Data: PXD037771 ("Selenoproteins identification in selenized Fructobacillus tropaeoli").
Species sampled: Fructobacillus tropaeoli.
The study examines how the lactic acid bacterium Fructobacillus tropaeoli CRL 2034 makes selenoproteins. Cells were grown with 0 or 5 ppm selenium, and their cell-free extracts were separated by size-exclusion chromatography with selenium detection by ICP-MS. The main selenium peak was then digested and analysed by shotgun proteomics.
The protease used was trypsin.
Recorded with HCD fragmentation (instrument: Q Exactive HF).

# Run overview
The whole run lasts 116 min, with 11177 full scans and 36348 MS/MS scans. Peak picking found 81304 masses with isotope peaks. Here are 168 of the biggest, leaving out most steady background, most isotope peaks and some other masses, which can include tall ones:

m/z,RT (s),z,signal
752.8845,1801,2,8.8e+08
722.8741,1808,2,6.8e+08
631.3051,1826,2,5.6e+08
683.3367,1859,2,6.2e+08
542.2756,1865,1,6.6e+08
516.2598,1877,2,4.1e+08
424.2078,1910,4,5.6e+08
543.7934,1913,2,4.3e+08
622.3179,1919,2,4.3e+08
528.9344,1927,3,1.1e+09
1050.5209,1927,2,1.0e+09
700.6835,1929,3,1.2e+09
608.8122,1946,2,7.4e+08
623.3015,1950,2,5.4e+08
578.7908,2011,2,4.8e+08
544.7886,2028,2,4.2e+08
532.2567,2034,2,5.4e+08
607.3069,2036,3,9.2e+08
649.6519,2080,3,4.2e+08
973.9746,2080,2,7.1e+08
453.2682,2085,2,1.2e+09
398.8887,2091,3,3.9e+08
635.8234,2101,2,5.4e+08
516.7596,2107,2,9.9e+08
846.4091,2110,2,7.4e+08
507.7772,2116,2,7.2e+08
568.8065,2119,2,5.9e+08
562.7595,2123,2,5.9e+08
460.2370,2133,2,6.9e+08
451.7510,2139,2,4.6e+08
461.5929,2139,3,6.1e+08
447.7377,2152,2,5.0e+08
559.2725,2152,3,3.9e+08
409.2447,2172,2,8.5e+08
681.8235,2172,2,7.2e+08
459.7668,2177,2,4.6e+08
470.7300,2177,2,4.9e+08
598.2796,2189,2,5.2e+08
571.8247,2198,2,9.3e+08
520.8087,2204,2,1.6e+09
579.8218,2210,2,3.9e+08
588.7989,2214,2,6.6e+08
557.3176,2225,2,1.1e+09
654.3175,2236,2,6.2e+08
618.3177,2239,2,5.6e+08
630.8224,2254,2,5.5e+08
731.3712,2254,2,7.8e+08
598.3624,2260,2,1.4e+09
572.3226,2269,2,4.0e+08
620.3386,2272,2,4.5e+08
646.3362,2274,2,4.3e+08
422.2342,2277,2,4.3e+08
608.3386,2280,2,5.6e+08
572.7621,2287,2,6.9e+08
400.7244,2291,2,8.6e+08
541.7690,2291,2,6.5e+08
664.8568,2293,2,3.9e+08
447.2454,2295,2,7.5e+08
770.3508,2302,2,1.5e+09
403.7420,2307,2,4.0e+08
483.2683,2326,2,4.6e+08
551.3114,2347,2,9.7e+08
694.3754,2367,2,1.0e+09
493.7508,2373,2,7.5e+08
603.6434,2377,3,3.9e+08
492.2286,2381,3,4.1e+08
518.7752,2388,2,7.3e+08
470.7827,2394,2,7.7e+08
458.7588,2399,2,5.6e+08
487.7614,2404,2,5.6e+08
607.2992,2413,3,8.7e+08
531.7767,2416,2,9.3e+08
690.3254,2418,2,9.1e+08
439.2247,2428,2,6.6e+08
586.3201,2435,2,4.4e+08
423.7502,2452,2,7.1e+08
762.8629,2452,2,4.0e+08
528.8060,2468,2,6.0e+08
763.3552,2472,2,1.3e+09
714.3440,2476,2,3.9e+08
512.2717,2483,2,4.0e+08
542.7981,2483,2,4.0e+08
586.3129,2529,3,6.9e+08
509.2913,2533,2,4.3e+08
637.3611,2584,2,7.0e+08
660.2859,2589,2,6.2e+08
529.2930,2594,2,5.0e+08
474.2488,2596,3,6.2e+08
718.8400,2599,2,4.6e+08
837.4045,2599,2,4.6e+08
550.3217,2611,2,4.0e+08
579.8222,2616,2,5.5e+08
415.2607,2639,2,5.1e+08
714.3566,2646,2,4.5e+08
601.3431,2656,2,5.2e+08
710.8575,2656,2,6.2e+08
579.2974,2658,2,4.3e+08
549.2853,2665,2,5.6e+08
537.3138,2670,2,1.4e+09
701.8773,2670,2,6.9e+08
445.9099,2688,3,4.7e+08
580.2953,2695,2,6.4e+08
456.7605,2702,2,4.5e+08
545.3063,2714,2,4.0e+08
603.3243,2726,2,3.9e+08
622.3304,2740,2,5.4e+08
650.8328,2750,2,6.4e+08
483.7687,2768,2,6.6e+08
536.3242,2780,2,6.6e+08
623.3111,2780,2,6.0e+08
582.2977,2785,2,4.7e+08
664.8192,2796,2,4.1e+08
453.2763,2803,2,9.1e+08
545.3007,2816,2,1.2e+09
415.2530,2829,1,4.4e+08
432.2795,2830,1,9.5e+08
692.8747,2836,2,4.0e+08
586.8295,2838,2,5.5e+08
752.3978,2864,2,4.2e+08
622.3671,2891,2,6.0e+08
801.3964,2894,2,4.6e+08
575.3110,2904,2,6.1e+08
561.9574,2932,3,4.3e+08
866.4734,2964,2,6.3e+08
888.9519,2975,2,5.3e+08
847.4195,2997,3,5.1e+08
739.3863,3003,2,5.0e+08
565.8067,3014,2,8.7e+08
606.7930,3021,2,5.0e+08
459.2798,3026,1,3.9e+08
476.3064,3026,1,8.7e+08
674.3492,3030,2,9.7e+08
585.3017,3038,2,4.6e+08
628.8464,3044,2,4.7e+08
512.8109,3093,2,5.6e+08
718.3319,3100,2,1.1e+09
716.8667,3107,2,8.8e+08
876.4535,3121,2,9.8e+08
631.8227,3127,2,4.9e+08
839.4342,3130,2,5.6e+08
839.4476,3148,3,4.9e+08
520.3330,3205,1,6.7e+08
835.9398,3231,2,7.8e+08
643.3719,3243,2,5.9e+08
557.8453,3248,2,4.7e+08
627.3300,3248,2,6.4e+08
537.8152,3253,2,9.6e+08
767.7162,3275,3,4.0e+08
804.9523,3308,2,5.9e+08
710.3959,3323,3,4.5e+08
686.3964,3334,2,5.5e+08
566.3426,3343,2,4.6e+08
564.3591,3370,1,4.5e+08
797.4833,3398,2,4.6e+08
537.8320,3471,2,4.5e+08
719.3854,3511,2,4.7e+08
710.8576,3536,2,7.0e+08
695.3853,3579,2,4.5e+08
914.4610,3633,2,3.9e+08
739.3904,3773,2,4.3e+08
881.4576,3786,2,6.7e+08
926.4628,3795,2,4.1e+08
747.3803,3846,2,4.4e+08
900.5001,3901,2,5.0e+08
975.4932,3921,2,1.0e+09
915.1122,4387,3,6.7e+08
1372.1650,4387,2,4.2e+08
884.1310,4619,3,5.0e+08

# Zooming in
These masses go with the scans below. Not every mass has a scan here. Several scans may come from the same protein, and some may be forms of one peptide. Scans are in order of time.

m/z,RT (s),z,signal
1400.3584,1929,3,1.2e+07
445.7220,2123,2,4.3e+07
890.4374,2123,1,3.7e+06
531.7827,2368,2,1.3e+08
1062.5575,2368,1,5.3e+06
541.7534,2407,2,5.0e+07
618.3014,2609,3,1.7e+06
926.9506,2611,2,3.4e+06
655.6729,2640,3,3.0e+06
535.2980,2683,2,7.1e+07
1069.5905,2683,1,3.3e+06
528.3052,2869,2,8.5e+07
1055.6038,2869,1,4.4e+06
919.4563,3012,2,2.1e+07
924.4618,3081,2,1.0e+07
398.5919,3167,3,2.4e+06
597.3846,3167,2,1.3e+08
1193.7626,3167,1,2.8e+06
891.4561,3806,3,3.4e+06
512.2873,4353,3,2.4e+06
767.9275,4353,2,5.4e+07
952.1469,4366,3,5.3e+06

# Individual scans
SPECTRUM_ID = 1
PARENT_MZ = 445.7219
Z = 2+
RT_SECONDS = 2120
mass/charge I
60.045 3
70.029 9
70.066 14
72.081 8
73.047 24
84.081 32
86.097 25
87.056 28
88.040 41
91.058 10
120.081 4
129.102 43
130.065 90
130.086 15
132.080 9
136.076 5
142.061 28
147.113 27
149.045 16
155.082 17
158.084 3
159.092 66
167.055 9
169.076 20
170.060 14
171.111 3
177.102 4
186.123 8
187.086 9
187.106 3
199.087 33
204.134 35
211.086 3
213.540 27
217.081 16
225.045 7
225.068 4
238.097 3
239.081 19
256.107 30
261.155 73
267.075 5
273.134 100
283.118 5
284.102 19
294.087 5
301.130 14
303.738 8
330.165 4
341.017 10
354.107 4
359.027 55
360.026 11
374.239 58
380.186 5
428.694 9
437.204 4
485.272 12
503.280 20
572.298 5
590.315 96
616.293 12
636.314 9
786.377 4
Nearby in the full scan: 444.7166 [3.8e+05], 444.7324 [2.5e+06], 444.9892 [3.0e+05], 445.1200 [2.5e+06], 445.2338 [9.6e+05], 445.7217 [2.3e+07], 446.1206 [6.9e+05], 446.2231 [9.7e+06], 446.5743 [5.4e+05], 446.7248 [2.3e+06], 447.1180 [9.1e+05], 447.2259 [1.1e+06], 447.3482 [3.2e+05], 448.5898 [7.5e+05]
Fragment ions:
y1 +K: 147.113
y2 +G: 204.134
y3 +G: 261.155
y4 +L: 374.239
y5 +E: 503.280
y6 +S: 590.315
b2 +NW: 301.130
y1-H2O: 129.102
y1-NH3: 130.086
y2-H2O: 186.123
y2-NH3: 187.106
y5-H2O: 485.272
y6-H2O: 572.298
y7-NH3 2+: 380.186
b2-H2O: 283.118
b2-NH3: 284.102
a1: 87.056
a2: 273.134
parent-NH3 2+: 437.204
LG internal: 171.111
SE internal: 217.081
SEL internal: 330.165
imm. S: 60.045
imm. K-NH3: 84.081
imm. L/I: 86.097
imm. W: 159.092
Top hit: NWSELGGK, high

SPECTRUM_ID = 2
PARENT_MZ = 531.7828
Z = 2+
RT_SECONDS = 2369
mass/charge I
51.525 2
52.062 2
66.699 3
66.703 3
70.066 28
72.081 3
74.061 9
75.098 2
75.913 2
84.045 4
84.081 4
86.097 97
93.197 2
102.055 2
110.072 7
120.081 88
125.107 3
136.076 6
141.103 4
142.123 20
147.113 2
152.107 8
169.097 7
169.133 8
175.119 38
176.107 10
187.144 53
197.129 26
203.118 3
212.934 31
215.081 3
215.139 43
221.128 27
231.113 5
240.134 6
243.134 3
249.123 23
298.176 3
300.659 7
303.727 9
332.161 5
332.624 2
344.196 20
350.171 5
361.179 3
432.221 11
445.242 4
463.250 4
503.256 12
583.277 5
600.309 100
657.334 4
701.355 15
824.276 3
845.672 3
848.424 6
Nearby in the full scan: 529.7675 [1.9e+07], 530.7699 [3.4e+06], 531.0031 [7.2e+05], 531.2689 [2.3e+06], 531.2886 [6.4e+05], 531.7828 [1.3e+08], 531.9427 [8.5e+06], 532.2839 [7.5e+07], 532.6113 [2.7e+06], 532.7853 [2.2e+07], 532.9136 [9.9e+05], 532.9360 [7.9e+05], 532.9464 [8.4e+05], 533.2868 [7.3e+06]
Fragment ions:
y1 +R: 175.119
y3 +AD: 361.179
y4 +A: 432.221
y5 +A: 503.256
y6 +P: 600.309
y6 2+: 300.659
y7 +T: 701.355
y8 +F: 848.424
b2 +LT: 215.139
b4 +FT: 463.250
y6-NH3: 583.277
b2-H2O: 197.129
b3-H2O: 344.196
b4-H2O: 445.242
a2: 187.144
PA-CO internal: 141.103
PA internal: 169.097
TF-CO internal: 221.128
TF-H2O internal: 231.113
PAA internal: 240.134
TF internal: 249.123
TFT-H2O internal: 332.161
TFT internal: 350.171
imm. P: 70.066
imm. T: 74.061
imm. L/I: 86.097
imm. F: 120.081
Top hit: LTFTPAAADR, high

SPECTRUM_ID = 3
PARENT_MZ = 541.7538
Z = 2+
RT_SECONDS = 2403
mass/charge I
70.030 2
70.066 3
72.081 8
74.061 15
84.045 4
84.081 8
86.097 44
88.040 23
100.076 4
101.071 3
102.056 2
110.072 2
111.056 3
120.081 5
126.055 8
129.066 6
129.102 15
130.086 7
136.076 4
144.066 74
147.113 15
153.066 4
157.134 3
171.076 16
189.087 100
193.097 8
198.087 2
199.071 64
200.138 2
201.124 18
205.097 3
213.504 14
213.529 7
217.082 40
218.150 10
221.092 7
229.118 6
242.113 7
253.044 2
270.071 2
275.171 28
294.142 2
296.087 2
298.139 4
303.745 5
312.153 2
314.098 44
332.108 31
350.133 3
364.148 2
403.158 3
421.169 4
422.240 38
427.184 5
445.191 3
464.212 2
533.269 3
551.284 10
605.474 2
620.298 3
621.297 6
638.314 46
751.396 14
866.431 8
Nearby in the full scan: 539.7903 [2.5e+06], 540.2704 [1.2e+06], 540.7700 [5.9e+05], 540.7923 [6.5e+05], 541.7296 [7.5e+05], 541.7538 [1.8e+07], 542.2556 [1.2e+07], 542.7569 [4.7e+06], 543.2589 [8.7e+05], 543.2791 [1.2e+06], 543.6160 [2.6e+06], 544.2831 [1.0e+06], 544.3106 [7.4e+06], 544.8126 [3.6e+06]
Fragment ions:
y1 +K: 147.113
y2 +A: 218.150
y3 +G: 275.171
y4 +F: 422.240
y5 +E: 551.284
y6 +S: 638.314
y7 +L: 751.396
y8 +D: 866.431
b2 +DT: 217.082
b3 +D: 332.108
b4 +L: 445.191
y1-H2O: 129.102
y1-NH3: 130.086
y2-H2O: 200.138
y2-NH3: 201.124
y5-H2O: 533.269
y6-H2O: 620.298
b2-H2O: 199.071
b3-H2O: 314.098
b4-H2O: 427.184
a1: 88.040
a2: 189.087
GA-CO internal: 101.071
GA internal: 129.066
FG internal: 205.097
DL internal: 229.118
SEF internal: 364.148
SEFG internal: 421.169
imm. T: 74.061
imm. E-H2O: 84.045
imm. K-NH3: 84.081
imm. L/I: 86.097
imm. E: 102.056
imm. F: 120.081
Top hit: DTDLSEFGAK, high

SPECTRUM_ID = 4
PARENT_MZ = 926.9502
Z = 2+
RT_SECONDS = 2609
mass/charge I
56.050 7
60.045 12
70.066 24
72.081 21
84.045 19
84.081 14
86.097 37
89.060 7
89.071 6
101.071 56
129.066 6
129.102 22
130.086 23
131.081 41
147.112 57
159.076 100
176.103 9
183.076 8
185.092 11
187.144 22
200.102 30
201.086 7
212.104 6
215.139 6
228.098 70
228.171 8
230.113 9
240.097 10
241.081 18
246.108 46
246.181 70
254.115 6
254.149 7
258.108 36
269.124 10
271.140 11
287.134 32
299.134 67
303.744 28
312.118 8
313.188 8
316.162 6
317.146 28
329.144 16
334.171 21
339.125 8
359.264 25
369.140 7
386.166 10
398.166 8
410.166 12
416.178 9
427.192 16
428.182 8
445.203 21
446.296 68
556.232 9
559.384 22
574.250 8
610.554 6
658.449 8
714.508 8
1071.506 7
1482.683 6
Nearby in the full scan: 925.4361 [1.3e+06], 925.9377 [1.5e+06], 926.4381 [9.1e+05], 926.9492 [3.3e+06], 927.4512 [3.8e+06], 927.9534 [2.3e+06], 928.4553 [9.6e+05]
Fragment ions:
y1 +K: 147.112
y2 +V: 246.181
y3 +I: 359.264
y4 +S: 446.296
y5 +L: 559.384
y6 +V: 658.449
b2 +SA: 159.076
b3 +S: 246.108
b4 +A: 317.146
b5 +Q: 445.203
b6 +E: 574.250
y1-H2O: 129.102
y1-NH3: 130.086
y2-H2O: 228.171
b3-H2O: 228.098
b4-H2O: 299.134
b5-H2O: 427.192
b5-NH3: 428.182
b6-H2O: 556.232
a1: 60.045
a2: 131.081
AQ internal: 200.102
ASA-H2O internal: 212.104
ASA internal: 230.113
QE-H2O internal: 240.097
QE internal: 258.108
SAQ-H2O internal: 269.124
SAQ internal: 287.134
AQE internal: 329.144
QEQ internal: 386.166
SAQE internal: 416.178
imm. V: 72.081
imm. E-H2O: 84.045
imm. K-NH3: 84.081
imm. L/I: 86.097
imm. Q: 101.071
Top hit: SASAQEQDSSGM[Oxidation]VLSIVK, high

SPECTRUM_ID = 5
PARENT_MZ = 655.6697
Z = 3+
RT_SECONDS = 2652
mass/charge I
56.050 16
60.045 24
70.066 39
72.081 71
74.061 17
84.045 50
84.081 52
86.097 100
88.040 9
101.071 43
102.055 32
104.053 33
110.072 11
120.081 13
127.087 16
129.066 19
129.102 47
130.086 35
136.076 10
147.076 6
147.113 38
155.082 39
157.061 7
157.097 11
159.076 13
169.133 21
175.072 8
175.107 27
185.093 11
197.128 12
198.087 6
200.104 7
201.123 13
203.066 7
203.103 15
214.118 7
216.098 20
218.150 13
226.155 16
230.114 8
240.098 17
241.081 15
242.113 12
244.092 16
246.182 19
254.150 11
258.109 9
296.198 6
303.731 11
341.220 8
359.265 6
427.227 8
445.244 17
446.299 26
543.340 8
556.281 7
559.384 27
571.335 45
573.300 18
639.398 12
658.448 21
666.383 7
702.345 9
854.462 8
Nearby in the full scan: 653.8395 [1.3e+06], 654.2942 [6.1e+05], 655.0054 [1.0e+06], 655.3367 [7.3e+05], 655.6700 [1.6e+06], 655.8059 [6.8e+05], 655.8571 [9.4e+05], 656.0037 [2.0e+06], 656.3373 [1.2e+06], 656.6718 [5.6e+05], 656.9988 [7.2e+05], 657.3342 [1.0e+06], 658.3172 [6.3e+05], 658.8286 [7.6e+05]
Relative to scan 4, this peptide measures about 112.10 Da heavier. Shared peaks include that scan's y1, y2, y3, y4, y5 and y6.
Fragment ions:
y1 +K: 147.113
y1 2+: 74.061
y2 +V: 246.182
y3 +I: 359.265
y4 +S: 446.299
y5 +L: 559.384
y6 +V: 658.448
b5: 445.244
b6 +Q: 573.300
b7 +E: 702.345
y1-H2O: 129.102
y1-NH3: 130.086
b5-H2O: 427.227
b5-H2O 2+: 214.118
b6-NH3: 556.281
ASA internal: 230.114
imm. S: 60.045
imm. V: 72.081
imm. E-H2O: 84.045
imm. K-NH3: 84.081
imm. L/I: 86.097
imm. D: 88.040
imm. Q: 101.071
imm. E: 102.055
imm. M: 104.053
Top hit: KSASAQEQDSSGMVLSIVK, high

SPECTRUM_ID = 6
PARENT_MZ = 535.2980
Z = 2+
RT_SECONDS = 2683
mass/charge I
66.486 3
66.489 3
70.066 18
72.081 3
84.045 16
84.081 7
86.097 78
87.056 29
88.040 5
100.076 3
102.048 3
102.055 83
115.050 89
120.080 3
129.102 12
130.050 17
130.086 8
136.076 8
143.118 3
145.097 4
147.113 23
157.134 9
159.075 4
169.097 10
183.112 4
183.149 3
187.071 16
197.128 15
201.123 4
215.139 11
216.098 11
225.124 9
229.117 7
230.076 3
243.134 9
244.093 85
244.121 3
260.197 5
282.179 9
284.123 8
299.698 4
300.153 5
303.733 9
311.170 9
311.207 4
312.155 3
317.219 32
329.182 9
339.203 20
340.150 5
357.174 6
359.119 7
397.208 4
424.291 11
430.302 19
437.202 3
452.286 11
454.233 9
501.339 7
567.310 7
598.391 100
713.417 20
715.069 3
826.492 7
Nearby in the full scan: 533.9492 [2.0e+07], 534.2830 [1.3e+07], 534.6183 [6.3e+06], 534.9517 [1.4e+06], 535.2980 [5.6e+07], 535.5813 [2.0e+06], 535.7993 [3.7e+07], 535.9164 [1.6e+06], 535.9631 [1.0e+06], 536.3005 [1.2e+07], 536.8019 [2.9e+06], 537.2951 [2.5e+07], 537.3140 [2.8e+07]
Fragment ions:
y1 +K: 147.113
y2 +I: 260.197
y3 +G: 317.219
y4 +L: 430.302
y5 +A: 501.339
y6 +P: 598.391
y6 2+: 299.698
y7 +D: 713.417
b2 +GG: 115.050
b3 +E: 244.093
b4 +L: 357.174
y1-H2O: 129.102
y1-NH3: 130.086
a2: 87.056
a3: 216.098
a4: 329.182
GE-CO internal: 159.075
PA internal: 169.097
GE internal: 187.071
LD-CO internal: 201.123
EL-CO internal: 215.139
EL-H2O internal: 225.124
LD internal: 229.117
EL internal: 243.134
PAL internal: 282.179
DPA internal: 284.123
GEL internal: 300.153
PALG internal: 339.203
LDPA internal: 397.208
PALGI internal: 452.286
imm. P: 70.066
imm. E-H2O: 84.045
imm. K-NH3: 84.081
imm. L/I: 86.097
imm. D: 88.040
imm. E: 102.055
Top hit: GGELDPALGIK, high

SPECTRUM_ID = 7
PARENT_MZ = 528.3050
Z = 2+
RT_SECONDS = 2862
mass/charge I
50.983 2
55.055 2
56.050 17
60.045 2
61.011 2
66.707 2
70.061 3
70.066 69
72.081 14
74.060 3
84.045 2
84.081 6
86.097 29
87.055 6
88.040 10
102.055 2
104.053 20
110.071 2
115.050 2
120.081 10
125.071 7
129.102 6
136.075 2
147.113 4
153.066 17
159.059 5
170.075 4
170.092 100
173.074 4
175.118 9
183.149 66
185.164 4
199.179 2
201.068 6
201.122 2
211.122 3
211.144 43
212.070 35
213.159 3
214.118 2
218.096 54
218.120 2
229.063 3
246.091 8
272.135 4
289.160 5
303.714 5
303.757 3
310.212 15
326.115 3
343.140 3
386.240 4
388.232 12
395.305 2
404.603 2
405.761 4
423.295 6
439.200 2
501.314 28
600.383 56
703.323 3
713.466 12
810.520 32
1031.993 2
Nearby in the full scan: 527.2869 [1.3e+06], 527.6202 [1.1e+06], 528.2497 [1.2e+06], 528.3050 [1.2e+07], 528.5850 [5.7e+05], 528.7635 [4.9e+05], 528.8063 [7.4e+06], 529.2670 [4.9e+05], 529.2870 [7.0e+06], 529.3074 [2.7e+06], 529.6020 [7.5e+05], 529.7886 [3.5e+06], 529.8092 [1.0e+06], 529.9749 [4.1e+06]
Fragment ions:
y1 +R: 175.118
y2 +N: 289.160
y3 +V: 388.232
y4 +L: 501.314
y5 +V: 600.383
y6 +I: 713.466
y7 +P: 810.520
y7 2+: 405.761
b2 +NM: 246.091
b3 +P: 343.140
y2-NH3: 272.135
b2-NH3: 229.063
b3-NH3: 326.115
b4-NH3: 439.200
a1: 87.055
a2: 218.096
PI-CO internal: 183.149
IV-CO internal: 185.164
PI internal: 211.144
IV internal: 213.159
VN internal: 214.118
PIV internal: 310.212
PIVL internal: 423.295
imm. P: 70.066
imm. V: 72.081
imm. L/I: 86.097
imm. M: 104.053
Top hit: NMPIVLVNR, high

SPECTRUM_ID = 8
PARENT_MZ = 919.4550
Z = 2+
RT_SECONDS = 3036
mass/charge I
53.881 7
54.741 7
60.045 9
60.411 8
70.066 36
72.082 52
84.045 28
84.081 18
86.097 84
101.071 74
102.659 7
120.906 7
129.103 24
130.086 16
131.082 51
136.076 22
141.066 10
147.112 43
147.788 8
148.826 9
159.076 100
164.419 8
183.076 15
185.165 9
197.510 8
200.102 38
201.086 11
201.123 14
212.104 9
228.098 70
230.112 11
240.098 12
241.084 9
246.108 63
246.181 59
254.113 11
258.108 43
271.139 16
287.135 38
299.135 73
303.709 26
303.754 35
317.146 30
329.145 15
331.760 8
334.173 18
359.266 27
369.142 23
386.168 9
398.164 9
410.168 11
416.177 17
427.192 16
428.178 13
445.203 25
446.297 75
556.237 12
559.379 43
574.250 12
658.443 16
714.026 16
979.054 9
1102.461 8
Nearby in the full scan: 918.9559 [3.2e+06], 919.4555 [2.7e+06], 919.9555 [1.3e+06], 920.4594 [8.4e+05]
Fragment ions:
y1 +K: 147.112
y2 +V: 246.181
y3 +I: 359.266
y4 +S: 446.297
y5 +L: 559.379
y6 +V: 658.443
b2 +SA: 159.076
b3 +S: 246.108
b4 +A: 317.146
b5 +Q: 445.203
b6 +E: 574.250
y1-H2O: 129.103
y1-NH3: 130.086
b2-H2O: 141.066
b3-H2O: 228.098
b4-H2O: 299.135
b5-H2O: 427.192
b5-NH3: 428.178
b6-H2O: 556.237
a1: 60.045
a2: 131.082
AQ internal: 200.102
LS internal: 201.123
ASA-H2O internal: 212.104
ASA internal: 230.112
QE-H2O internal: 240.098
QE internal: 258.108
SAQ internal: 287.135
AQE internal: 329.145
QEQ internal: 386.168
SAQE internal: 416.177
imm. V: 72.082
imm. E-H2O: 84.045
imm. K-NH3: 84.081
imm. L/I: 86.097
imm. Q: 101.071
Top hit: SASAQEQDSSGMVLSIVK as its M+1 isotope, high

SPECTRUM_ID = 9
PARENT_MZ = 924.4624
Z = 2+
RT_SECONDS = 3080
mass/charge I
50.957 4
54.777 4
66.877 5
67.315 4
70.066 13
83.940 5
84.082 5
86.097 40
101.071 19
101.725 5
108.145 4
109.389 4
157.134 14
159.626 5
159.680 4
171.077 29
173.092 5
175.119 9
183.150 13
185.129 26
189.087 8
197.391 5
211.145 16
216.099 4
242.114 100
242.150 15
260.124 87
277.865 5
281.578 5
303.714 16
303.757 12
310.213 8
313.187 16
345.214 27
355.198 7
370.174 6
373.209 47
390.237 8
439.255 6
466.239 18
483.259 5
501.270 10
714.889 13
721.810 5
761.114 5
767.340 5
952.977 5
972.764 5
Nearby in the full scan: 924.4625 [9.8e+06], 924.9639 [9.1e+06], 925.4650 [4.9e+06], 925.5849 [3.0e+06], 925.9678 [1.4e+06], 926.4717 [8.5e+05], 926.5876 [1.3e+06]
Fragment ions:
y1 +R: 175.119
y3 +YQ: 466.239
y6 +GED: 767.340
b2 +ST: 189.087
b3 +A: 260.124
b4 +L: 373.209
b5 +Q: 501.270
b2-H2O: 171.077
b3-H2O: 242.114
b4-H2O: 355.198
b5-H2O: 483.259
a4: 345.214
AL-CO internal: 157.134
TA internal: 173.092
PL-CO internal: 183.150
AL internal: 185.129
PL internal: 211.145
LQ internal: 242.150
PLV internal: 310.213
ALQ internal: 313.187
PLVE internal: 439.255
imm. P: 70.066
imm. L/I: 86.097
imm. Q: 101.071
Top hit: STALQPLVEAAGEDYQR, medium

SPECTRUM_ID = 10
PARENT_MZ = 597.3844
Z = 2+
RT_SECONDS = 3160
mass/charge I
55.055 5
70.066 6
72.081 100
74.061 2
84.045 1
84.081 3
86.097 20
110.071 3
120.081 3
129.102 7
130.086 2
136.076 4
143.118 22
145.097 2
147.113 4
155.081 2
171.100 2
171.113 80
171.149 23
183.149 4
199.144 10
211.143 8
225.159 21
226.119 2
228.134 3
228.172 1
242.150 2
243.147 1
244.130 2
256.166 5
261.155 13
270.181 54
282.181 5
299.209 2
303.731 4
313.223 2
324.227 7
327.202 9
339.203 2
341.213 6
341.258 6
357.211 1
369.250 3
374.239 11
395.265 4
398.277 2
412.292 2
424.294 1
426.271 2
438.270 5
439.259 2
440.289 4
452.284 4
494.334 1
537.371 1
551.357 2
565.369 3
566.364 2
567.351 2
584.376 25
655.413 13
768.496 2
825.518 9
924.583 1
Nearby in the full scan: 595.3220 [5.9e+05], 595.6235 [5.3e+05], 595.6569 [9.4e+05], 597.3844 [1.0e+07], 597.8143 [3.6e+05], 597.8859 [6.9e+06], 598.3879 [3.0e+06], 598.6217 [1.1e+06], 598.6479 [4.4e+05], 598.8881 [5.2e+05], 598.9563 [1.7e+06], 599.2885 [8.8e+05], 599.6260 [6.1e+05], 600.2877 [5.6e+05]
Fragment ions:
y1 +K: 147.113
y2 +N: 261.155
y3 +I: 374.239
y5 +PI: 584.376
y6 +A: 655.413
y7 +I: 768.496
y8 +G: 825.518
y9 +V: 924.583
b2 +VA: 171.113
b3 +V: 270.181
b4 +V: 369.250
b5 +G: 426.271
y1-H2O: 129.102
y1-NH3: 130.086
y2-H2O: 243.147
y2-NH3: 244.130
y3-NH3: 357.211
y5-NH3: 567.351
a2: 143.118
a5: 398.277
VV-CO internal: 171.149
PI-CO internal: 183.149
VV internal: 199.144
PI internal: 211.143
IN internal: 228.134
GIA internal: 242.150
VVG internal: 256.166
IAP internal: 282.181
PII internal: 324.227
AVVG internal: 327.202
GIAP internal: 339.203
IAPI internal: 395.265
PIIN internal: 438.270
imm. P: 70.066
imm. V: 72.081
imm. K-NH3: 84.081
imm. L/I: 86.097
Top hit: VAVVGIAPIINK, high

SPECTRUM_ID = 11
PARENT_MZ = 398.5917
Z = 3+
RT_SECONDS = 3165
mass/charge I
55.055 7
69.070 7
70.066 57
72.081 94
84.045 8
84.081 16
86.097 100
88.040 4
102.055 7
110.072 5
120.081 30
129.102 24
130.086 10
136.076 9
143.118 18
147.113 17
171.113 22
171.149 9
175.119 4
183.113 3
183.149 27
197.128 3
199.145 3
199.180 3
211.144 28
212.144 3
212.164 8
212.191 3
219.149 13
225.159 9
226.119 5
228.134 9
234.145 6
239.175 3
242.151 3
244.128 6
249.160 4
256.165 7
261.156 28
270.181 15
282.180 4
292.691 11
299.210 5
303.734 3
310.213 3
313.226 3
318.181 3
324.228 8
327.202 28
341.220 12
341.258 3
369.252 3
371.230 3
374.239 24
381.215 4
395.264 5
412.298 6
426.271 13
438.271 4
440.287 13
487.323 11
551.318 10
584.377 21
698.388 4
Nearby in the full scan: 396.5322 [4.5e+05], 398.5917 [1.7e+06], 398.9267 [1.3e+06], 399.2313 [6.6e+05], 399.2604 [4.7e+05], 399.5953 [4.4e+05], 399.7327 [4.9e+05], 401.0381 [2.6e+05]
Same neutral mass as scan 10, in a different charge state and at about the same time. The peaks in common include scan 10's b2, b3, b4, b5, y1, y2, y3 and y5.
Fragment ions:
y1 +K: 147.113
y2 +N: 261.156
y3 +I: 374.239
y4 +I: 487.323
y5 +P: 584.377
y5 2+: 292.691
b2 +VA: 171.113
b3 +V: 270.181
b4 +V: 369.252
b5 +G: 426.271
y1-H2O: 129.102
y1-NH3: 130.086
y2-NH3: 244.128
a2: 143.118
VV-CO internal: 171.149
PI-CO internal: 183.149
VV internal: 199.145
PI internal: 211.144
IN internal: 228.134
GIA internal: 242.151
VVG internal: 256.165
IAP internal: 282.180
PII internal: 324.228
AVVG internal: 327.202
IIN internal: 341.220
IAPI internal: 395.264
PIIN internal: 438.271
imm. P: 70.066
imm. V: 72.081
imm. K-NH3: 84.081
imm. L/I: 86.097
Top hit: VAVVGIAPIINK, high

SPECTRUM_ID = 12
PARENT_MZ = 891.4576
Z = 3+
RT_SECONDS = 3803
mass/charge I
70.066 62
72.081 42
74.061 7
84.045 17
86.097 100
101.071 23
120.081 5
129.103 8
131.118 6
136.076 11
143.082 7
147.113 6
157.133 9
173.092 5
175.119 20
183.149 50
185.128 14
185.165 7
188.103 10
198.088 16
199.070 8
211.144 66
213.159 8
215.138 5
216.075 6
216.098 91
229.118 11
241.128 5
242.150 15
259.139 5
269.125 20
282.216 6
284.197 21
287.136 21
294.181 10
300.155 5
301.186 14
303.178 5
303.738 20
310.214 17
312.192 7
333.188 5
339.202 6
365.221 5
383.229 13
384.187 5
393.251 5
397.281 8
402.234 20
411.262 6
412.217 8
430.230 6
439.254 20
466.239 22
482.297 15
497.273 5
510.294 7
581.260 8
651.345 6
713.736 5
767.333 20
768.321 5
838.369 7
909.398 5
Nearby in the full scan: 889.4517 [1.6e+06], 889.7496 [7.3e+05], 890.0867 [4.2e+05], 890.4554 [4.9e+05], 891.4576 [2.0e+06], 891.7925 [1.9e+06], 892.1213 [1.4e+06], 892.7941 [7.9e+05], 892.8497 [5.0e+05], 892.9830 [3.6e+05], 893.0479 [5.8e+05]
Fragment ions:
y1 +R: 175.119
y2 +Q: 303.178
y3 +Y: 466.239
y4 +D: 581.260
y6 +GE: 767.333
y7 +A: 838.369
y8 +A: 909.398
b2 +NT: 216.098
b3 +A: 287.136
b4 +P: 384.187
b5 +I: 497.273
b2-H2O: 198.088
b2-NH3: 199.070
b3-H2O: 269.125
b7-H2O: 651.345
a2: 188.103
a3: 259.139
AA internal: 143.082
AL-CO internal: 157.133
TA internal: 173.092
PI-CO internal: 183.149
AL internal: 185.128
LV-CO internal: 185.165
PI internal: 211.144
LV internal: 213.159
IT internal: 215.138
VE internal: 229.118
LQ internal: 242.150
PIT-H2O internal: 294.181
VEA internal: 300.155
PLV internal: 310.214
PIT internal: 312.192
LQP internal: 339.202
TAPI internal: 383.229
PLVE internal: 439.254
PITAV internal: 482.297
PLVEA internal: 510.294
imm. P: 70.066
imm. V: 72.081
imm. T: 74.061
imm. E-H2O: 84.045
imm. L/I: 86.097
imm. Q: 101.071
imm. Y: 136.076
Top hit: NTAPITAVGSTALQPLVEAAGEDYQR, fairly high

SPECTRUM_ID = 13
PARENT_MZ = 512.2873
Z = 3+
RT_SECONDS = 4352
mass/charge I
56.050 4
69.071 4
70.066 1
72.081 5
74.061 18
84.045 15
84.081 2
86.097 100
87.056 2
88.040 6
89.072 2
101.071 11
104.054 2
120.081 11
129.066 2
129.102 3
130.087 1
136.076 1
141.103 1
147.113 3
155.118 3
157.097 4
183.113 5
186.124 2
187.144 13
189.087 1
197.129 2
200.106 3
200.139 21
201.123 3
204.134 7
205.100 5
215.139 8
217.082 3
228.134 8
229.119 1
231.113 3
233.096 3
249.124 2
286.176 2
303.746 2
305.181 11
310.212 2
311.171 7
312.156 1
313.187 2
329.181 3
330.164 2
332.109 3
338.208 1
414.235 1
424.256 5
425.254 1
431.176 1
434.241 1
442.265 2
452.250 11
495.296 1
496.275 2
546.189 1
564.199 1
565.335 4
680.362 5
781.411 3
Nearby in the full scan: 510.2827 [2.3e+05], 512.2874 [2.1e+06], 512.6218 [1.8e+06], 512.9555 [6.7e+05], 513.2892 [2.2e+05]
Fragment ions:
y1 +K: 147.113
y1 2+: 74.061
y2 +G: 204.134
y3 +T: 305.181
y4 +F: 452.250
y5 +I: 565.335
y6 +D: 680.362
y7 +T: 781.411
b2 +NL: 228.134
b3 +T: 329.181
b4 +L: 442.265
y1-H2O: 129.102
y1-NH3: 130.087
y2-H2O: 186.124
y4-H2O: 434.241
b3-H2O: 311.171
b3-NH3: 312.156
b4-H2O: 424.256
b5-H2O: 495.296
b5-NH3: 496.275
a1: 87.056
a2: 200.139
LT-CO internal: 187.144
TD-CO internal: 189.087
LT-H2O internal: 197.129
DI-CO internal: 201.123
LT internal: 215.139
TD internal: 217.082
DI internal: 229.119
FT-H2O internal: 231.113
FT internal: 249.124
TLA internal: 286.176
LAQ internal: 313.187
LTD internal: 330.164
TLAQ internal: 414.235
imm. Q-NH3: 84.045
imm. K-NH3: 84.081
imm. L/I: 86.097
imm. D: 88.040
imm. Q: 101.071
imm. F: 120.081
Top hit: NLTLAQLTDIFTGK, high

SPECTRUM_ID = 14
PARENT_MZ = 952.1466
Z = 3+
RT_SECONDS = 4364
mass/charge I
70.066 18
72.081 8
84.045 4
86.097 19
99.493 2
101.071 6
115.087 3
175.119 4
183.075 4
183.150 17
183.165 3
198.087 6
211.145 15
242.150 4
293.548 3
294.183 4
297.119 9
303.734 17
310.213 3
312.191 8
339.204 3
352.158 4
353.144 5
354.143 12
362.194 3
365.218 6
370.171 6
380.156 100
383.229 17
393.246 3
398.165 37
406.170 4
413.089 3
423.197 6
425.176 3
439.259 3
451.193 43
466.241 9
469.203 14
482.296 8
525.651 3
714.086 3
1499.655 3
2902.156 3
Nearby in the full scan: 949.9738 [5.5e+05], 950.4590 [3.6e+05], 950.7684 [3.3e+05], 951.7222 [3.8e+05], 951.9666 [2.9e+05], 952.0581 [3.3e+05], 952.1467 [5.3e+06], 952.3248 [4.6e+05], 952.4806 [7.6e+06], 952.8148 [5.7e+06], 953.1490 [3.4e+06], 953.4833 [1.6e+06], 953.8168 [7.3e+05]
Compared with scan 12, this peptide measures about 182.07 Da heavier. Shared peaks include scan 12's y1 and y3. Shifted by that mass: scan 12's b2 to 398.165 (b4 here), b3 to 469.203 (b5 here).
Fragment ions:
y1 +R: 175.119
y3 +YQ: 466.241
b2 +[Gln->pyro-Glu]-QA: 183.075
b3 +N: 297.119
b4 +T: 398.165
b5 +A: 469.203
b4-H2O: 380.156
b5-H2O: 451.193
a1: 84.045
a4: 370.171
PI-CO internal: 183.150
PI internal: 211.145
LQ internal: 242.150
PIT-H2O internal: 294.183
PLV internal: 310.213
PIT internal: 312.191
LQP internal: 339.204
TAPI internal: 383.229
PITAV internal: 482.296
imm. P: 70.066
imm. V: 72.081
imm. L/I: 86.097
imm. Q: 101.071
Top hit: [Gln->pyro-Glu]-QANTAPITAVGSTALQPLVEAAGEDYQR, low

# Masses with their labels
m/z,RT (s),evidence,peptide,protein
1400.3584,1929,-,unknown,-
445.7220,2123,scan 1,NWSELGGK,Phosphate-binding protein (A0ABM9MQ46)
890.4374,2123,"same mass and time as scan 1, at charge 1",NWSELGGK,Phosphate-binding protein (A0ABM9MQ46)
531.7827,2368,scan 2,LTFTPAAADR,Predicted Fe-S cluster biosynthesis protein YqkB (YqkB) (A0A3F3H4M8)
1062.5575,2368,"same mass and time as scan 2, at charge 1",LTFTPAAADR,Predicted Fe-S cluster biosynthesis protein YqkB (YqkB) (A0A3F3H4M8)
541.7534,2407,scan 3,DTDLSEFGAK,Predicted Fe-S cluster biosynthesis protein YqkB (YqkB) (A0A3F3H4M8)
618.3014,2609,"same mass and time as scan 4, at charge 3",SASAQEQDSSGM[Oxidation]VLSIVK,Phosphate-binding protein (A0ABM9MQ46)
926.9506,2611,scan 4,SASAQEQDSSGM[Oxidation]VLSIVK,Phosphate-binding protein (A0ABM9MQ46)
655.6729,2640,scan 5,KSASAQEQDSSGMVLSIVK,Phosphate-binding protein (A0ABM9MQ46)
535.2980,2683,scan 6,GGELDPALGIK,Predicted Fe-S cluster biosynthesis protein YqkB (YqkB) (A0A3F3H4M8)
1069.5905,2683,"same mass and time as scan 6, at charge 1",GGELDPALGIK,Predicted Fe-S cluster biosynthesis protein YqkB (YqkB) (A0A3F3H4M8)
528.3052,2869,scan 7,NMPIVLVNR,Phosphate-binding protein (A0ABM9MQ46)
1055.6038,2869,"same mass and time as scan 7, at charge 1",NMPIVLVNR,Phosphate-binding protein (A0ABM9MQ46)
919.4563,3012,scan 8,SASAQEQDSSGMVLSIVK as its M+1 isotope,Phosphate-binding protein (A0ABM9MQ46)
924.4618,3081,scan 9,STALQPLVEAAGEDYQR (uncertain),"Phosphate-binding protein (A0ABM9MQ46), if the peptide is right"
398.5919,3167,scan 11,VAVVGIAPIINK,Phosphate-binding protein (A0ABM9MQ46)
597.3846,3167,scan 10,VAVVGIAPIINK,Phosphate-binding protein (A0ABM9MQ46)
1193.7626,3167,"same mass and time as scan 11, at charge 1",VAVVGIAPIINK,Phosphate-binding protein (A0ABM9MQ46)
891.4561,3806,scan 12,NTAPITAVGSTALQPLVEAAGEDYQR,Phosphate-binding protein (A0ABM9MQ46)
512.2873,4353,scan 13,NLTLAQLTDIFTGK,Phosphate-binding protein (A0ABM9MQ46)
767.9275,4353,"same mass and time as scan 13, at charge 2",NLTLAQLTDIFTGK,Phosphate-binding protein (A0ABM9MQ46)
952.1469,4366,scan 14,[Gln->pyro-Glu]-QANTAPITAVGSTALQPLVEAAGEDYQR (uncertain),"Phosphate-binding protein (A0ABM9MQ46), if the peptide is right"

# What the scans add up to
- Scans 1, 4, 5, 7, 8, 10, 11, 12 and 13: 7 peptides of Phosphate-binding protein (R53137_KAKDMLNK_00406, A0ABM9MQ46). These scans cover residues 34-59, 110-121, 127-140, 143-159 and 178-196 of its 296 residues. Scans 9 and 14 may belong here too.
- Scans 2, 3 and 6: 3 peptides of Predicted Fe-S cluster biosynthesis protein YqkB (YqkB) (FTRO_0070330, A0A3F3H4M8). These scans cover residues 3-12, 54-63 and 102-112 of its 115 residues.